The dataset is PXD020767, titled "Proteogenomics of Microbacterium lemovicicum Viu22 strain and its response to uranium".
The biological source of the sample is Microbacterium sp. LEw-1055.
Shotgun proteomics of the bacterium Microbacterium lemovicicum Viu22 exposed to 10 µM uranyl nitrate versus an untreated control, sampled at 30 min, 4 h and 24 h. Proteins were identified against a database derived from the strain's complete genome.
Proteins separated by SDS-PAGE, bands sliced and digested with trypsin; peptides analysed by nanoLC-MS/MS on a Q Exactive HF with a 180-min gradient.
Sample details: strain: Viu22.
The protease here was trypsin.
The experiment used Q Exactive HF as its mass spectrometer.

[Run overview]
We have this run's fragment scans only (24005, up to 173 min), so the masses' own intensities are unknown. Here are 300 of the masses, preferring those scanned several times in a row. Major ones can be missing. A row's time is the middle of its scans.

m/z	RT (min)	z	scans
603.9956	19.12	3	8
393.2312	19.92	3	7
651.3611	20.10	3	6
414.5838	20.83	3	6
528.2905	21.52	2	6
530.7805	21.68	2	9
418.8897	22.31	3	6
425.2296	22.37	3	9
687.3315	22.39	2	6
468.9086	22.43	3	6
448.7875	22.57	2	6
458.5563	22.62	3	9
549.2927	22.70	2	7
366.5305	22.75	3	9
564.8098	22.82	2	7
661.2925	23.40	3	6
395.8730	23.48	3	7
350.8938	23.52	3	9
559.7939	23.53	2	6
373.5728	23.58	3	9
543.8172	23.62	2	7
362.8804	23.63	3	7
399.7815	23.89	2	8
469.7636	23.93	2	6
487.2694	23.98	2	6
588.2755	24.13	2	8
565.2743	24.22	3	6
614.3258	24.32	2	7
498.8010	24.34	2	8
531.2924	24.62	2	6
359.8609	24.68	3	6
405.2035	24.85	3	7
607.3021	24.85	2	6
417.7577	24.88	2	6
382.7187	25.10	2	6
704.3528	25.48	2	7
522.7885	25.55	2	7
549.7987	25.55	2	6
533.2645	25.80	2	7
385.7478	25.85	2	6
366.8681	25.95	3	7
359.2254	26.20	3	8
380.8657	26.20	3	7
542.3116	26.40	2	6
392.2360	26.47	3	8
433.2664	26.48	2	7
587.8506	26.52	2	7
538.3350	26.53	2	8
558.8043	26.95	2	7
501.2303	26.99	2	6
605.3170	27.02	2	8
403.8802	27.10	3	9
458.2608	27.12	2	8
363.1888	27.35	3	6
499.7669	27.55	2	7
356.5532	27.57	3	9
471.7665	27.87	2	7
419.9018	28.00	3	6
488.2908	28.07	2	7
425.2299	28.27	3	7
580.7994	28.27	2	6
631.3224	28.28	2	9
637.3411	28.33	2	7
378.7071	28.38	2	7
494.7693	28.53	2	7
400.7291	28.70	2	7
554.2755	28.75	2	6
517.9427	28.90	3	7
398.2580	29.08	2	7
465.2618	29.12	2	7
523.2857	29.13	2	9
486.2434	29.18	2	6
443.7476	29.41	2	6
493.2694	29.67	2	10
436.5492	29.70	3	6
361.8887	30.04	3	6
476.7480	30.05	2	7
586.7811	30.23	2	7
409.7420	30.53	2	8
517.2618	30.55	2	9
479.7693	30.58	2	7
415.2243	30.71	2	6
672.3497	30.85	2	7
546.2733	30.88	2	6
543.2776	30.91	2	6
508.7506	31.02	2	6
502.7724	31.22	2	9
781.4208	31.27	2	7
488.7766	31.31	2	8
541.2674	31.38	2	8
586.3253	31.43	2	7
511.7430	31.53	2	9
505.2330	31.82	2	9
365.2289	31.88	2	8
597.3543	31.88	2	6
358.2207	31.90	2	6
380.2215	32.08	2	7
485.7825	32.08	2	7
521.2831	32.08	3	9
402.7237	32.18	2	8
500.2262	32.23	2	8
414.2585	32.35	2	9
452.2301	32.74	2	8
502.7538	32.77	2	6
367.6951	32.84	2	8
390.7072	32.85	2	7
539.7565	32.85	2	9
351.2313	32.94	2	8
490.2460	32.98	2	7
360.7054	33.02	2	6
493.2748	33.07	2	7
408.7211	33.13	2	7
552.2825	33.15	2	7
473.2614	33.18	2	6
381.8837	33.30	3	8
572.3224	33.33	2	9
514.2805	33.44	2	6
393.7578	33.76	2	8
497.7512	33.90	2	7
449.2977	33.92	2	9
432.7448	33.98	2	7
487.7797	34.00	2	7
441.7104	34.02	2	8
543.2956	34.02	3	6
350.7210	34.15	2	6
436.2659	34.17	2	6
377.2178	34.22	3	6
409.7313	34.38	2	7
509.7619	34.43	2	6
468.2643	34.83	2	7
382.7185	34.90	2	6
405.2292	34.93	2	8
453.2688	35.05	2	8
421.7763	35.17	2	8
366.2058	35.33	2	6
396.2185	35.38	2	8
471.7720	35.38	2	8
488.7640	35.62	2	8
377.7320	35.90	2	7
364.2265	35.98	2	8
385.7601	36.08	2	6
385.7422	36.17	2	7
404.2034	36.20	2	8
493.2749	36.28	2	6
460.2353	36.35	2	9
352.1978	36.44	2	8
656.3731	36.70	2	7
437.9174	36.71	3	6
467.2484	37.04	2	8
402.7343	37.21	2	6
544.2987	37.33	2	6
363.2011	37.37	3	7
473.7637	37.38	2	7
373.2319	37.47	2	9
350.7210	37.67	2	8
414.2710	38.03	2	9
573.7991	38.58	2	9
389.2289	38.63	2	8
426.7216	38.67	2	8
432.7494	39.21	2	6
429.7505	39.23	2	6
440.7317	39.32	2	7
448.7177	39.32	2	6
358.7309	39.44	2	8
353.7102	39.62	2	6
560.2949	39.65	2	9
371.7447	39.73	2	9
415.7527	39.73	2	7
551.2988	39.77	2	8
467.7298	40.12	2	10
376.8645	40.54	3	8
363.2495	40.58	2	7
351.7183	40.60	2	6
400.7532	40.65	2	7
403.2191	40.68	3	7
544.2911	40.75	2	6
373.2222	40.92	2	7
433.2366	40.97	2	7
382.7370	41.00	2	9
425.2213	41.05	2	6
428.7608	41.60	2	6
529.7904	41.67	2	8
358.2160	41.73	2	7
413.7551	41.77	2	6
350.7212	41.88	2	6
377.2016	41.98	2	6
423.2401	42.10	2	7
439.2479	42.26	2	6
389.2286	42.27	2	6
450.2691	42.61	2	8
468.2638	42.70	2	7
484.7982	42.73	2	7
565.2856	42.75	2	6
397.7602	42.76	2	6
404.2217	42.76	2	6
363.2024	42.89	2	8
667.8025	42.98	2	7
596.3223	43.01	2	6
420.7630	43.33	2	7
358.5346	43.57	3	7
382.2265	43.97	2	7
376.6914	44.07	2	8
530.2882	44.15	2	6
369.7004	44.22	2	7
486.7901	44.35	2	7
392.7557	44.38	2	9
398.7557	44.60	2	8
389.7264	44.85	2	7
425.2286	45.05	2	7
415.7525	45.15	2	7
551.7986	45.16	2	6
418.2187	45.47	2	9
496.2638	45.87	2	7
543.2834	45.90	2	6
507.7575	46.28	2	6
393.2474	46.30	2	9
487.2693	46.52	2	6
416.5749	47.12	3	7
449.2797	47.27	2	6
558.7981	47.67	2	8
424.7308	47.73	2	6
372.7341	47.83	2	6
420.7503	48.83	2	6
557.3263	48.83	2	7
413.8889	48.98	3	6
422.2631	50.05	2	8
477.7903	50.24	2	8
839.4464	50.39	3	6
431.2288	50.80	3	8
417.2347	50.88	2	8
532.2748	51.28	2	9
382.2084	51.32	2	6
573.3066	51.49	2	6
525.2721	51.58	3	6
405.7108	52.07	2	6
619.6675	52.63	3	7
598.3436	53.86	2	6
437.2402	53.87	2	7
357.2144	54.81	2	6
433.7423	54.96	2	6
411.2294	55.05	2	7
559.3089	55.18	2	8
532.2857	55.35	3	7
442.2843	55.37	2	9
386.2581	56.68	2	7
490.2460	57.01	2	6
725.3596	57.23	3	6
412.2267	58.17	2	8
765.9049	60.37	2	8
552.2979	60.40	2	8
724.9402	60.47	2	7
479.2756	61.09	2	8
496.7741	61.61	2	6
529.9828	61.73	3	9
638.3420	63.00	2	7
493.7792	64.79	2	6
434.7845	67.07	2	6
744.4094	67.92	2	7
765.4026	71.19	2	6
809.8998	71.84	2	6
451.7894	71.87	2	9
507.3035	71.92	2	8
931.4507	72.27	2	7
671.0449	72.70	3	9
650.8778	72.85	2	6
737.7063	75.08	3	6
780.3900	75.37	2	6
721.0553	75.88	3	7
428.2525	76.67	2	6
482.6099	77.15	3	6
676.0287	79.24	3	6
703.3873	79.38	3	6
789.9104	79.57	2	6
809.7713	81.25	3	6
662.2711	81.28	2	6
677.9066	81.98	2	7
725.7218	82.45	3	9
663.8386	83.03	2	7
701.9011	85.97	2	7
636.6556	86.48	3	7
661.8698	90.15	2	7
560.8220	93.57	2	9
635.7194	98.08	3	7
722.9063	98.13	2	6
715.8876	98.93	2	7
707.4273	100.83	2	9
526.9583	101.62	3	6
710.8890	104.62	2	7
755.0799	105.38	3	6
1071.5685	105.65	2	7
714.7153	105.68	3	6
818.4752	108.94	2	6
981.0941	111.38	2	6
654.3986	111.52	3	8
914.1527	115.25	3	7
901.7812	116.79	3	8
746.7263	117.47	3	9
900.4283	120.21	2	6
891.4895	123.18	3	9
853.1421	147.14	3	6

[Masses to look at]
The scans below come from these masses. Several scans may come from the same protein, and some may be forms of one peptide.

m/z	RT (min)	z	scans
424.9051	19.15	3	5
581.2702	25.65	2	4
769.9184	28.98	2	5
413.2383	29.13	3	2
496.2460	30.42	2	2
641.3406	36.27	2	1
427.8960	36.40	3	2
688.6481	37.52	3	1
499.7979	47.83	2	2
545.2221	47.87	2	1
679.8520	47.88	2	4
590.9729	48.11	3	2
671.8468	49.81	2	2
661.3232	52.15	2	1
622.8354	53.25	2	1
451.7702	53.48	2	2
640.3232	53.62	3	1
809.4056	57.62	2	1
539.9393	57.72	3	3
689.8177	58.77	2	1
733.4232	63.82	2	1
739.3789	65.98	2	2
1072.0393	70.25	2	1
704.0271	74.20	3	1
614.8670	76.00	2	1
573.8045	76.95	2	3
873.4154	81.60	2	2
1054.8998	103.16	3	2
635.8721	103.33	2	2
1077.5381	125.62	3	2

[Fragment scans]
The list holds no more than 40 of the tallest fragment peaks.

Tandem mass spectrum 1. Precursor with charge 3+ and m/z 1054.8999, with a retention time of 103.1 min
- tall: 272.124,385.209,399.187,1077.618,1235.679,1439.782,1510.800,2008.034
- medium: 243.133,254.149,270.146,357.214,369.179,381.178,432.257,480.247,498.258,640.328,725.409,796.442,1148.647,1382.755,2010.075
Rank 1: AAELIGETVATVPATEVAGFSAPALAGHVGSLR
Assignment confidence: highly likely, 90%
Fragment assignments: 272.12 [b3], 1077.62 [y11], 385.21 [b4], 1439.78 [y15], 2008.03 [y21], 1235.68 [y13], 399.19 [PATE internal], 1510.80 [y16], 1148.65 [y12], 498.26 [PATEV internal], 432.26 [y4], 270.15 [PAT internal], 796.44 [y8], 357.21 [a4], 1382.76 [y14], 243.13 [EL internal], 725.41 [y7]

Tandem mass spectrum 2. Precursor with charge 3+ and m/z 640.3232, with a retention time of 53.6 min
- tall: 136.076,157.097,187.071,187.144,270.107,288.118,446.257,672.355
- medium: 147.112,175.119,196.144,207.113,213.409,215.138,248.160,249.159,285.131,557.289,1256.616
Rank 1: VGETLYATQFHPEPTTK
Assignment confidence: highly likely, 90%
Fragment assignments: 136.08 [imm Y], 446.26 [y4], 672.36 [y6], 187.14 [TL-28 internal], 157.10 [b2], 288.12 [GET internal], 270.11 [GET-18 internal], 187.07 [GE internal], 248.16 [y2], 215.14 [TL internal], 1256.62 [y11], 285.13 [FH internal], 557.29 [y5-18], 147.11 [y1]

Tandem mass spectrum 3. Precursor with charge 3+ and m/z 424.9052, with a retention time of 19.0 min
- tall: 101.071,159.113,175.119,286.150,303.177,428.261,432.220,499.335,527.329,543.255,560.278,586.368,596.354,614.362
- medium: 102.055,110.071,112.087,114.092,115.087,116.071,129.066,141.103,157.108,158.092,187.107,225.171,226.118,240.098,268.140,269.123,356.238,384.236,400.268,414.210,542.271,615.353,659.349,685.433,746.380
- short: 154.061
Rank 1: RITGVSVQEQR
Assignment confidence: almost certain, 99%
Fragment assignments: 560.28 [y4], 428.26 [b4], 159.11 [VS-28 internal], 596.35 [b6-18], 303.18 [y2], 175.12 [y1], 614.36 [b6], 499.34 [a5], 527.33 [b5], 432.22 [y3], 543.26 [y4-17], 586.37 [a6], 286.15 [y2-17], 101.07 [imm Q], 112.09 [imm R-17], 158.09 [y1-17], 542.27 [y4-18], 157.11 [y1-18], 659.35 [y5], 400.27 [a4], 746.38 [y6], 102.06 [imm E], 414.21 [y3-18], 187.11 [VS internal]

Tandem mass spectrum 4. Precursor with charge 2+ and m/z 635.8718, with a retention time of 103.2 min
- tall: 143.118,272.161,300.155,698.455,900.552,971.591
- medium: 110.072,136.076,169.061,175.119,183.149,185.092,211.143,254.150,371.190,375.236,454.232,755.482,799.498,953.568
Rank 1: [Acetyl]-SGIATTPLLSIR
Assignment confidence: almost certain, 99%
Fragment assignments: 698.46 [y6], 300.16 [b3], 272.16 [a3], 971.59 [y9], 900.55 [y8], 175.12 [y1], 169.06 [b2-18], 371.19 [b4], 953.57 [y9-18], 183.15 [PL-28 internal], 799.50 [y7], 211.14 [PL internal], 454.23 [b5-18], 375.24 [y3]

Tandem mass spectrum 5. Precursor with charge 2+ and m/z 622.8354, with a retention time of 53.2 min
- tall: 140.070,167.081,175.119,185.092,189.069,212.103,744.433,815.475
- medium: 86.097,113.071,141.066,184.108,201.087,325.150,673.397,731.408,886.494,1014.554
Rank 1: GTAEAAASALGAVR
Assignment confidence: highly likely, 90%
Fragment assignments: 212.10 [b3-18], 744.43 [y8], 815.48 [y9], 175.12 [y1], 141.07 [b2-18], 201.09 [AE internal], 886.49 [y10], 673.40 [y7], 86.10 [imm L/I]

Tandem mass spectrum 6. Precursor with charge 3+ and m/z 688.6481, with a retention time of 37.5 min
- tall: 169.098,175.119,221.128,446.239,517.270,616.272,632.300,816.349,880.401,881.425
Rank 1: ASRADDEAPAAETFDASPSR
Assignment confidence: highly likely, 90%
Fragment assignments: 517.27 [y5], 169.10 [AP internal], 446.24 [y4], 816.35 [b8], 175.12 [y1], 632.30 [y6], 616.27 [b6], 880.40 [y8]

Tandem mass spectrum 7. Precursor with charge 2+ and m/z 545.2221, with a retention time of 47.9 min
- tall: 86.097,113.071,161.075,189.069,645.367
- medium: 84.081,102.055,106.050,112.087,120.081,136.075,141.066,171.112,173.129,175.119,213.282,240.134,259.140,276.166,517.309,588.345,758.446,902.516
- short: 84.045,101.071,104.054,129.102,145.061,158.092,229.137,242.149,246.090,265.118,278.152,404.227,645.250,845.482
Rank 1: no peptide assigned
Part of the spectrum fits: GMGSLGALQTR [z=2] - 175.12 [y1], 189.07 [b2], 246.09 [b3], 276.17 [y2], 404.23 [y3], 517.31 [y4], 588.35 [y5], 645.37 [y6], 845.48 [y8]

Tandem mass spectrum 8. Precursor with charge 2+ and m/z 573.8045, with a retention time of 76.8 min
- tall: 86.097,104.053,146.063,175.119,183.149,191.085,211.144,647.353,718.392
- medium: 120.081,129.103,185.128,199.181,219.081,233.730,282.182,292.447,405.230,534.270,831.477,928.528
Rank 1: MSPLALEMVR
Assignment confidence: more likely than not, 75%
Other contenders: M[Oxidation]APLALEMVR, less likely, 25%
Fragment assignments for the leading candidate: 183.15 [PL-28 internal], 718.39 [y6], 86.10 [imm L/I], 104.05 [imm M], 175.12 [y1], 191.09 [a2], 211.14 [PL internal], 647.35 [y5], 831.48 [y7], 928.53 [y8], 282.18 [PLA internal], 534.27 [y4], 185.13 [LA internal], 405.23 [y3], 219.08 [b2]

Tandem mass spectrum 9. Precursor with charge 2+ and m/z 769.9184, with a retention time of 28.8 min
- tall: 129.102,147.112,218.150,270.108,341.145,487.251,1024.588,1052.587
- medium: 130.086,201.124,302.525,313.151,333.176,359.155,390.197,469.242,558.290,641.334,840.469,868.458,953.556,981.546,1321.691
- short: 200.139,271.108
Rank 1: RLNQEQVLAPGDAK
Assignment confidence: almost certain, 99%
Fragment assignments: 487.25 [y5], 218.15 [y2], 1052.59 [b9], 1024.59 [a9], 270.11 [PGD internal], 341.15 [APGD internal], 129.10 [y1-18], 147.11 [y1], 1321.69 [b12], 130.09 [y1-17], 981.55 [b8], 558.29 [y6], 953.56 [a8], 868.46 [b7], 333.18 [y3], 469.24 [y5-18], 840.47 [a7], 641.33 [b5], 201.12 [y2-17], 390.20 [y4], 200.14 [y2-18]

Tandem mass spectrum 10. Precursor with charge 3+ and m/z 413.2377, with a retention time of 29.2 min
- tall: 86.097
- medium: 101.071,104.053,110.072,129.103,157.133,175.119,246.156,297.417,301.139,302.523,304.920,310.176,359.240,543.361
Rank 1: VAHSTAQALLAR
Assignment confidence: highly likely, 90%
Fragment assignments: 86.10 [imm L/I], 175.12 [y1], 359.24 [y3], 110.07 [imm H], 543.36 [y5], 101.07 [imm Q], 246.16 [y2]

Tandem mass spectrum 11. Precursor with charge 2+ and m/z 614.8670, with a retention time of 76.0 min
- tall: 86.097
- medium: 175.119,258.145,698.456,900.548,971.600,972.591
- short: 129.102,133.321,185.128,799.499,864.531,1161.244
Against scan 4, this peptide measures about 42.01 Da lighter. Shared peaks include scan 4's y1, y6, y7, y8 and y9. Shifted by that mass: that scan's b3 to 258.15.
Rank 1: SGIATTPLLSIR
Assignment confidence: highly likely, 90%
Fragment assignments: 86.10 [imm L/I], 698.46 [y6], 971.60 [y9], 258.15 [b3], 900.55 [y8], 175.12 [y1], 799.50 [y7], 185.13 [IA internal]

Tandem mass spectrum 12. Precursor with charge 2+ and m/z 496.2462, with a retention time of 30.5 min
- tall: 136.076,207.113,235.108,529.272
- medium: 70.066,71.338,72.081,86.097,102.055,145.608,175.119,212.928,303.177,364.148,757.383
Rank 1: AYEVPEAGR
Assignment confidence: almost certain, 99%
Fragment assignments: 207.11 [a2], 136.08 [imm Y], 529.27 [y5], 235.11 [b2], 70.07 [imm P], 303.18 [y3], 364.15 [b3], 175.12 [y1], 757.38 [y7], 72.08 [imm V], 102.06 [imm E]

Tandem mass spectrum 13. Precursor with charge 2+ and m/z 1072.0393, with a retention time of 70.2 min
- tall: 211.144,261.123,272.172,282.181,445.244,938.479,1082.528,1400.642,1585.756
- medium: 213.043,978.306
Rank 1: YPLALGQGNFGSPGNQGAAAPR
Assignment confidence: highly likely, 90%
Fragment assignments: 938.48 [y10], 282.18 [PLA internal], 445.24 [b4], 261.12 [b2], 272.17 [y2], 211.14 [PL internal], 1585.76 [y17], 1082.53 [y12]

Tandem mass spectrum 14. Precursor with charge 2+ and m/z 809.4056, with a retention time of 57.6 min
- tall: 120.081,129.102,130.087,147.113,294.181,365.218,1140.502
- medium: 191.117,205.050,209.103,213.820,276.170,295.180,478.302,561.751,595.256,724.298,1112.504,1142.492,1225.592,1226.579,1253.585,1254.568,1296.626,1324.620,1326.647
Rank 1: HADRDEPFTALAFK
Assignment confidence: almost certain, 99%
Fragment assignments: 147.11 [y1], 129.10 [y1-18], 294.18 [y2], 120.08 [imm F], 130.09 [y1-17], 365.22 [y3], 1140.50 [b10], 724.30 [b6], 1296.63 [a12], 209.10 [b2], 1324.62 [b12], 276.17 [y2-18], 1225.59 [a11], 478.30 [y4], 1253.59 [b11], 595.26 [b5], 1112.50 [a10], 561.75 [b10-18^2]

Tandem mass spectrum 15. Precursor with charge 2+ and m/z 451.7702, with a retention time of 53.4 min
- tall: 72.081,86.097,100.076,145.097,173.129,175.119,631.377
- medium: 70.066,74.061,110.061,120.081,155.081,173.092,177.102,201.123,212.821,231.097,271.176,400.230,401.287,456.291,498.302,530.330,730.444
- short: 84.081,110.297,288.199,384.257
Rank 1: ATVTELLR
Assignment confidence: almost certain, 99%
Fragment assignments: 86.10 [imm L/I], 72.08 [imm V], 175.12 [y1], 631.38 [y5], 145.10 [a2], 173.13 [TV-28 internal], 173.09 [b2], 530.33 [y4], 74.06 [imm T], 730.44 [y6], 401.29 [y3], 201.12 [TV internal], 155.08 [b2-18], 231.10 [TE internal], 271.18 [y2-17], 288.20 [y2], 384.26 [y3-17]

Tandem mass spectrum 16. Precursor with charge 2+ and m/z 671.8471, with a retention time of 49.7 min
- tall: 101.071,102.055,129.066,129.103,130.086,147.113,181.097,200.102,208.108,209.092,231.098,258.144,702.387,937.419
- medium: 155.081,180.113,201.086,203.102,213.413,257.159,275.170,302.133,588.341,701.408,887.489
Rank 1: QPTEADLAELQK
Assignment confidence: highly likely, 90%
Fragment assignments: 231.10 [TE internal], 129.10 [y1-18], 209.09 [b2-17], 147.11 [y1], 208.11 [b2-18], 130.09 [y1-17], 937.42 [b9-18], 258.14 [y2-17], 101.07 [a1], 102.06 [imm E], 302.13 [TEA internal], 887.49 [y8], 588.34 [y5], 275.17 [y2], 257.16 [y2-18], 203.10 [TE-28 internal], 701.41 [y6], 201.09 [EA internal]

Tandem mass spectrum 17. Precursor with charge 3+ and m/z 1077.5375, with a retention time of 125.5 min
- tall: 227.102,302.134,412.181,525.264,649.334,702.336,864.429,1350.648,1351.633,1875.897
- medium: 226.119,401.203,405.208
Rank 1: SDVVAETTTLPEIPQGEIATSEVVDLMTER
Assignment confidence: about even, 60%
Fragment assignments: 412.18 [PQGE internal], 649.33 [y5], 1350.65 [y12], 702.34 [b7], 302.13 [b3], 525.26 [PQGEI internal], 405.21 [y3], 401.20 [b4]

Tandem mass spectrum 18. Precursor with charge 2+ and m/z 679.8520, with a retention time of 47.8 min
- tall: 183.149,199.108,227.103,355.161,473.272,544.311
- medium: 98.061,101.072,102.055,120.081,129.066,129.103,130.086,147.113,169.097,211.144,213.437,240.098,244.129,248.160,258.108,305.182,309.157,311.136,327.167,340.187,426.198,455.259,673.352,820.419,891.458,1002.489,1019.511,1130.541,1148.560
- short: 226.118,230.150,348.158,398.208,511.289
Rank 1: LPEQAFEAPAGTK
Assignment confidence: almost certain, 98%
Fragment assignments: 473.27 [y5], 227.10 [PE internal], 355.16 [PEQ internal], 199.11 [PE-28 internal], 544.31 [y6], 183.15 [a2], 891.46 [y9], 673.35 [y7], 820.42 [y8], 211.14 [b2], 129.10 [y1-18], 305.18 [y3], 130.09 [y1-17], 426.20 [PEQA internal], 1002.49 [y10-17], 120.08 [imm F], 1019.51 [y10], 147.11 [y1], 101.07 [imm Q], 327.17 [PAGT internal], 240.10 [EQ-18 internal], 340.19 [b3], 258.11 [EQ internal], 169.10 [AP internal], 102.06 [imm E], 1148.56 [y11], 1130.54 [y11-18], 455.26 [y5-18], 129.07 [AG internal], 248.16 [y2], 226.12 [PAG internal], 348.16 [AFE internal], 230.15 [y2-18]

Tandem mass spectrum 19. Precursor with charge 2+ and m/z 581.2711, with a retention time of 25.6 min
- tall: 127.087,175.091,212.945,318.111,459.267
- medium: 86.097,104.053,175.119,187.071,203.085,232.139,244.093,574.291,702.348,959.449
Rank 1: AMDAAQDAGVGR
Assignment confidence: almost certain, 99%
Fragment assignments: 175.09 [a2], 318.11 [b3], 459.27 [y5], 702.35 [y7], 203.09 [b2], 574.29 [y6], 187.07 [DA internal], 175.12 [y1], 232.14 [y2], 959.45 [y10], 244.09 [QD internal], 104.05 [imm M]

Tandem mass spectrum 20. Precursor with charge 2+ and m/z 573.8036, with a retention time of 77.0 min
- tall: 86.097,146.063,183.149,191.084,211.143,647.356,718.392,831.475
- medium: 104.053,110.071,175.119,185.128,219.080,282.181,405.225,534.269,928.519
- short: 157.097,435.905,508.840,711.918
Rank 1: MSPLALEMVR
Assignment confidence: more likely than not, 75%
Other contenders: M[Oxidation]APLALEMVR, less likely, 25%
Fragment assignments for the leading candidate: 183.15 [PL-28 internal], 718.39 [y6], 211.14 [PL internal], 647.36 [y5], 86.10 [imm L/I], 831.48 [y7], 191.08 [a2], 175.12 [y1], 104.05 [imm M], 928.52 [y8], 534.27 [y4], 282.18 [PLA internal], 405.23 [y3], 219.08 [b2], 185.13 [LA internal]

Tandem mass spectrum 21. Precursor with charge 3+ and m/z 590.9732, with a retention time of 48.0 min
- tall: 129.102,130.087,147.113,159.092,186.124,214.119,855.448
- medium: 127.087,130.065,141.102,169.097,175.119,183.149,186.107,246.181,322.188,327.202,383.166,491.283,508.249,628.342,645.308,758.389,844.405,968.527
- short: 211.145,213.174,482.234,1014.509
Rank 1: LGVKDDSEWLHSSAVK
Assignment confidence: highly likely, 90%
Fragment assignments: 129.10 [y1-18], 159.09 [imm W], 130.09 [y1-17], 147.11 [y1], 491.28 [y5], 844.41 [b8], 246.18 [y2], 383.17 [HSSA internal]
Probably mixed in: NVLPIHGEFR [z=2] - 175.12 [y1], 214.12 [b2], 322.19 [y2], 327.20 [b3], 508.25 [y4], 645.31 [y5], 855.45 [y7], 968.53 [y8]

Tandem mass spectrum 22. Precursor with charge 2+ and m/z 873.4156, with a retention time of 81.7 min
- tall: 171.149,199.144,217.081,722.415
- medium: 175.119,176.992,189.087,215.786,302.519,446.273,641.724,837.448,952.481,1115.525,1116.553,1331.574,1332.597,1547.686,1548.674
Rank 1: VVSESEYDDYLASLR
Assignment confidence: almost certain, 99%
Fragment assignments: 171.15 [a2], 199.14 [b2], 722.42 [y6], 217.08 [SE internal], 446.27 [y4], 1115.53 [y9], 1547.69 [y13], 175.12 [y1], 189.09 [SE-28 internal], 837.45 [y7], 952.48 [y8]

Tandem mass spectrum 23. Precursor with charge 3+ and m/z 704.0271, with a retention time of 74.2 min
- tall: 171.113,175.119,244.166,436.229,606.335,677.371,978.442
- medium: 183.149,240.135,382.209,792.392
Rank 1: INAHGPLATGLSGEDAGLFGGR
Assignment confidence: about even, 60%
Fragment assignments: 175.12 [y1], 677.37 [y7], 171.11 [GL internal], 606.34 [y6], 436.23 [b4], 792.39 [y8]

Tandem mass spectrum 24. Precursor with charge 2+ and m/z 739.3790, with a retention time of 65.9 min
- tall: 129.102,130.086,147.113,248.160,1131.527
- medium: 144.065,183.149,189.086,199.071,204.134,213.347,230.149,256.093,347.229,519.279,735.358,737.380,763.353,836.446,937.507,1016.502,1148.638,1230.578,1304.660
Rank 1: unknown

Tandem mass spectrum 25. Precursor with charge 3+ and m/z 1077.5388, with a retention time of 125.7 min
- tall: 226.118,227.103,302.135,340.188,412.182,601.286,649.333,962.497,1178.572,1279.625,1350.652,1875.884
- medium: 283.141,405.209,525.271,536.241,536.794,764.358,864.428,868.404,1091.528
Rank 1: SDVVAETTTLPEIPQGEIATSEVVDLMTER
Assignment confidence: highly likely, 90%
Fragment assignments: 649.33 [y5], 227.10 [PE internal], 1350.65 [y12], 226.12 [PQ internal], 412.18 [PQGE internal], 302.14 [b3], 1279.63 [y11], 1178.57 [y10], 340.19 [LPE internal], 601.29 [b6], 962.50 [y8], 405.21 [y3], 1091.53 [y9], 764.36 [y6], 283.14 [PQG internal], 536.24 [y4]

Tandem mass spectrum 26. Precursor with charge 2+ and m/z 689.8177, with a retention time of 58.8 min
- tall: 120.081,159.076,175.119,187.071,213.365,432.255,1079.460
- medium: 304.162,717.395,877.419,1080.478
Rank 1: DALSDC[Carbamidomethyl]GLDVSAR
Assignment confidence: almost certain, 99%
Fragment assignments: 175.12 [y1], 159.08 [a2], 187.07 [b2], 1079.46 [y10], 432.26 [y4], 877.42 [y8], 717.40 [y7]

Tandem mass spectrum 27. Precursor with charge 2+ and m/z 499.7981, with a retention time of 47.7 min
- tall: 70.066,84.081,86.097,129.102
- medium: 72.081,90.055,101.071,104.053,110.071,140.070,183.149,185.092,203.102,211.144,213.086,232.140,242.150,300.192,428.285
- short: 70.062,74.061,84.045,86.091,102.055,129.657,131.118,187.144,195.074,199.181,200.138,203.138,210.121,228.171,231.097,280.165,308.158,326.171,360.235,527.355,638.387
Rank 1: ETLQVKPLA
Assignment confidence: almost certain, 99%
Fragment assignments: 86.10 [imm L/I], 70.07 [imm P], 84.08 [imm K-17], 300.19 [y3], 72.08 [imm V], 242.15 [LQ internal], 211.14 [PL internal], 213.09 [b2-18], 428.29 [y4], 90.06 [y1], 183.15 [PL-28 internal], 101.07 [imm Q], 203.10 [a2], 84.05 [imm E-18], 228.17 [VK internal], 102.06 [a1], 231.10 [b2], 326.17 [b3-18], 74.06 [imm T], 527.36 [y5], 638.39 [y6-17], 203.14 [y2]

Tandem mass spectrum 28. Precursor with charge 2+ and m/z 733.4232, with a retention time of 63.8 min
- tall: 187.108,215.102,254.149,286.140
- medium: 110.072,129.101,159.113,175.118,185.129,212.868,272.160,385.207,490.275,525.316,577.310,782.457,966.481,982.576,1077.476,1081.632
Rank 1: DVAVVTVGSIHAGLK
Assignment confidence: highly likely, 90%
Fragment assignments: 286.14 [b3], 215.10 [b2], 187.11 [a2], 1081.63 [y11], 782.46 [y8], 385.21 [b4], 982.58 [y10], 525.32 [y5], 129.10 [y1-18], 110.07 [imm H]
Probably mixed in: LASVQNQFSPAFR [z=2] - 175.12 [y1], 185.13 [b2], 272.16 [b3], 490.28 [y4], 577.31 [y5], 966.48 [y8]

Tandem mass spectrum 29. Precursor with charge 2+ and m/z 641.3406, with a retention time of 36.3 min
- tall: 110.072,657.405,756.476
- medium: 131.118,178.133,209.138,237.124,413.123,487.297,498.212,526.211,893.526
Rank 1: LC[Carbamidomethyl]DHVAVIAAGR
Assignment confidence: highly likely, 90%
Fragment assignments: 657.41 [y7], 110.07 [imm H], 756.48 [y8], 526.21 [b4], 498.21 [a4], 487.30 [y5], 413.12 [C[Carbamidomethyl]DH internal], 893.53 [y9]

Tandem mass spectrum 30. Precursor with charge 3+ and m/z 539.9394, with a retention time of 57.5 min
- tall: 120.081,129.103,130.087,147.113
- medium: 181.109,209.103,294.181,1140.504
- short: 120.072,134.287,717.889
The same neutral mass as scan 14, in a different charge state and at about the same time. The peaks in common include that scan's b2, b10, y1 and y2.
Rank 1: HADRDEPFTALAFK
Assignment confidence: highly likely, 90%
Fragment assignments: 120.08 [imm F], 129.10 [y1-18], 130.09 [y1-17], 147.11 [y1], 294.18 [y2], 209.10 [b2], 1140.50 [b10], 181.11 [a2]

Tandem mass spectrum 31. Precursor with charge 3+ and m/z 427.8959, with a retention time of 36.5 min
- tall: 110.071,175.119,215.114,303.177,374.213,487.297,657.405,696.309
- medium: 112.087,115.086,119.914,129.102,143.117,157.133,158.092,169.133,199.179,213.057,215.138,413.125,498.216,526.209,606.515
Same neutral mass as scan 29, in a different charge state and at about the same time. The peaks in common include that scan's b4, y5 and y7.
Rank 1: LC[Carbamidomethyl]DHVAVIAAGR
Assignment confidence: almost certain, 99%
Fragment assignments: 374.21 [y4], 175.12 [y1], 110.07 [imm H], 487.30 [y5], 657.41 [y7], 303.18 [y3], 696.31 [b6], 215.11 [y2-17], 158.09 [y1-17], 526.21 [b4], 413.13 [C[Carbamidomethyl]DH internal], 498.22 [a4], 112.09 [imm R-17]

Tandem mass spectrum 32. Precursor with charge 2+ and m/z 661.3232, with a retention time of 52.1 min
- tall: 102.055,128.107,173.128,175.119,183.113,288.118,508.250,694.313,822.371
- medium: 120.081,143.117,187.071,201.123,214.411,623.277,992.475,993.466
Rank 1: VTEGLQADFGER
Assignment confidence: almost certain, 99%
Fragment assignments: 508.25 [y4], 175.12 [y1], 183.11 [b2-18], 694.31 [y6], 822.37 [y7], 102.06 [imm E], 173.13 [a2], 288.12 [TEG internal], 201.12 [b2], 992.48 [y9], 187.07 [EG internal], 120.08 [imm F], 623.28 [y5]

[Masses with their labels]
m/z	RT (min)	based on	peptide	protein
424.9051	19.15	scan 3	RITGVSVQEQR	rpsR
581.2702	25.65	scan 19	AMDAAQDAGVGR	-
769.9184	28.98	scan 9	RLNQEQVLAPGDAK	-
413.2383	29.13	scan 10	VAHSTAQALLAR	-
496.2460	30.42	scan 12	AYEVPEAGR	gyrA
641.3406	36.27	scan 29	LC[Carbamidomethyl]DHVAVIAAGR	-
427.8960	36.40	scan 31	LC[Carbamidomethyl]DHVAVIAAGR	-
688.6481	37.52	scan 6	ASRADDEAPAAETFDASPSR	-
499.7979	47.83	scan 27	ETLQVKPLA	-
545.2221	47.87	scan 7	not assigned	-
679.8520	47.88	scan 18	LPEQAFEAPAGTK	-
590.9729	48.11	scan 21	LGVKDDSEWLHSSAVK	-
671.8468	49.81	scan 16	QPTEADLAELQK	-
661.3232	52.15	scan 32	VTEGLQADFGER	-
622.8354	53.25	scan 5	GTAEAAASALGAVR	-
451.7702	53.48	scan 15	ATVTELLR	-
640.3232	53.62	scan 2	VGETLYATQFHPEPTTK	-
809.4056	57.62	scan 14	HADRDEPFTALAFK	-
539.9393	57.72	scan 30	HADRDEPFTALAFK	-
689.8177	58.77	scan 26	DALSDC[Carbamidomethyl]GLDVSAR	-
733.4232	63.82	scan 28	DVAVVTVGSIHAGLK	Amidohydrolase (A0A2T7W7Q4)
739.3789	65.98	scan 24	not assigned	-
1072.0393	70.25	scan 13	YPLALGQGNFGSPGNQGAAAPR	gyrA
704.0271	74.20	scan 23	INAHGPLATGLSGEDAGLFGGR (uncertain)	-
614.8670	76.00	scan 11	SGIATTPLLSIR	-
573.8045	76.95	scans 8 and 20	MSPLALEMVR (uncertain)	gyrA, if the peptide is right
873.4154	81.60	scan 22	VVSESEYDDYLASLR	-
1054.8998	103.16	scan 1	AAELIGETVATVPATEVAGFSAPALAGHVGSLR	-
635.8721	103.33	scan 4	[Acetyl]-SGIATTPLLSIR	-
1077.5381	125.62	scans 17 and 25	SDVVAETTTLPEIPQGEIATSEVVDLMTER	-

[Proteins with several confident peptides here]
- Scans 12 and 13: 2 peptides of DNA gyrase subunit A (gyrA, A0A147EYX2, Microbacterium testaceum). These scans cover residues 115-136 and 589-597 of its 876 residues. Scans 8 and 20 may belong here too.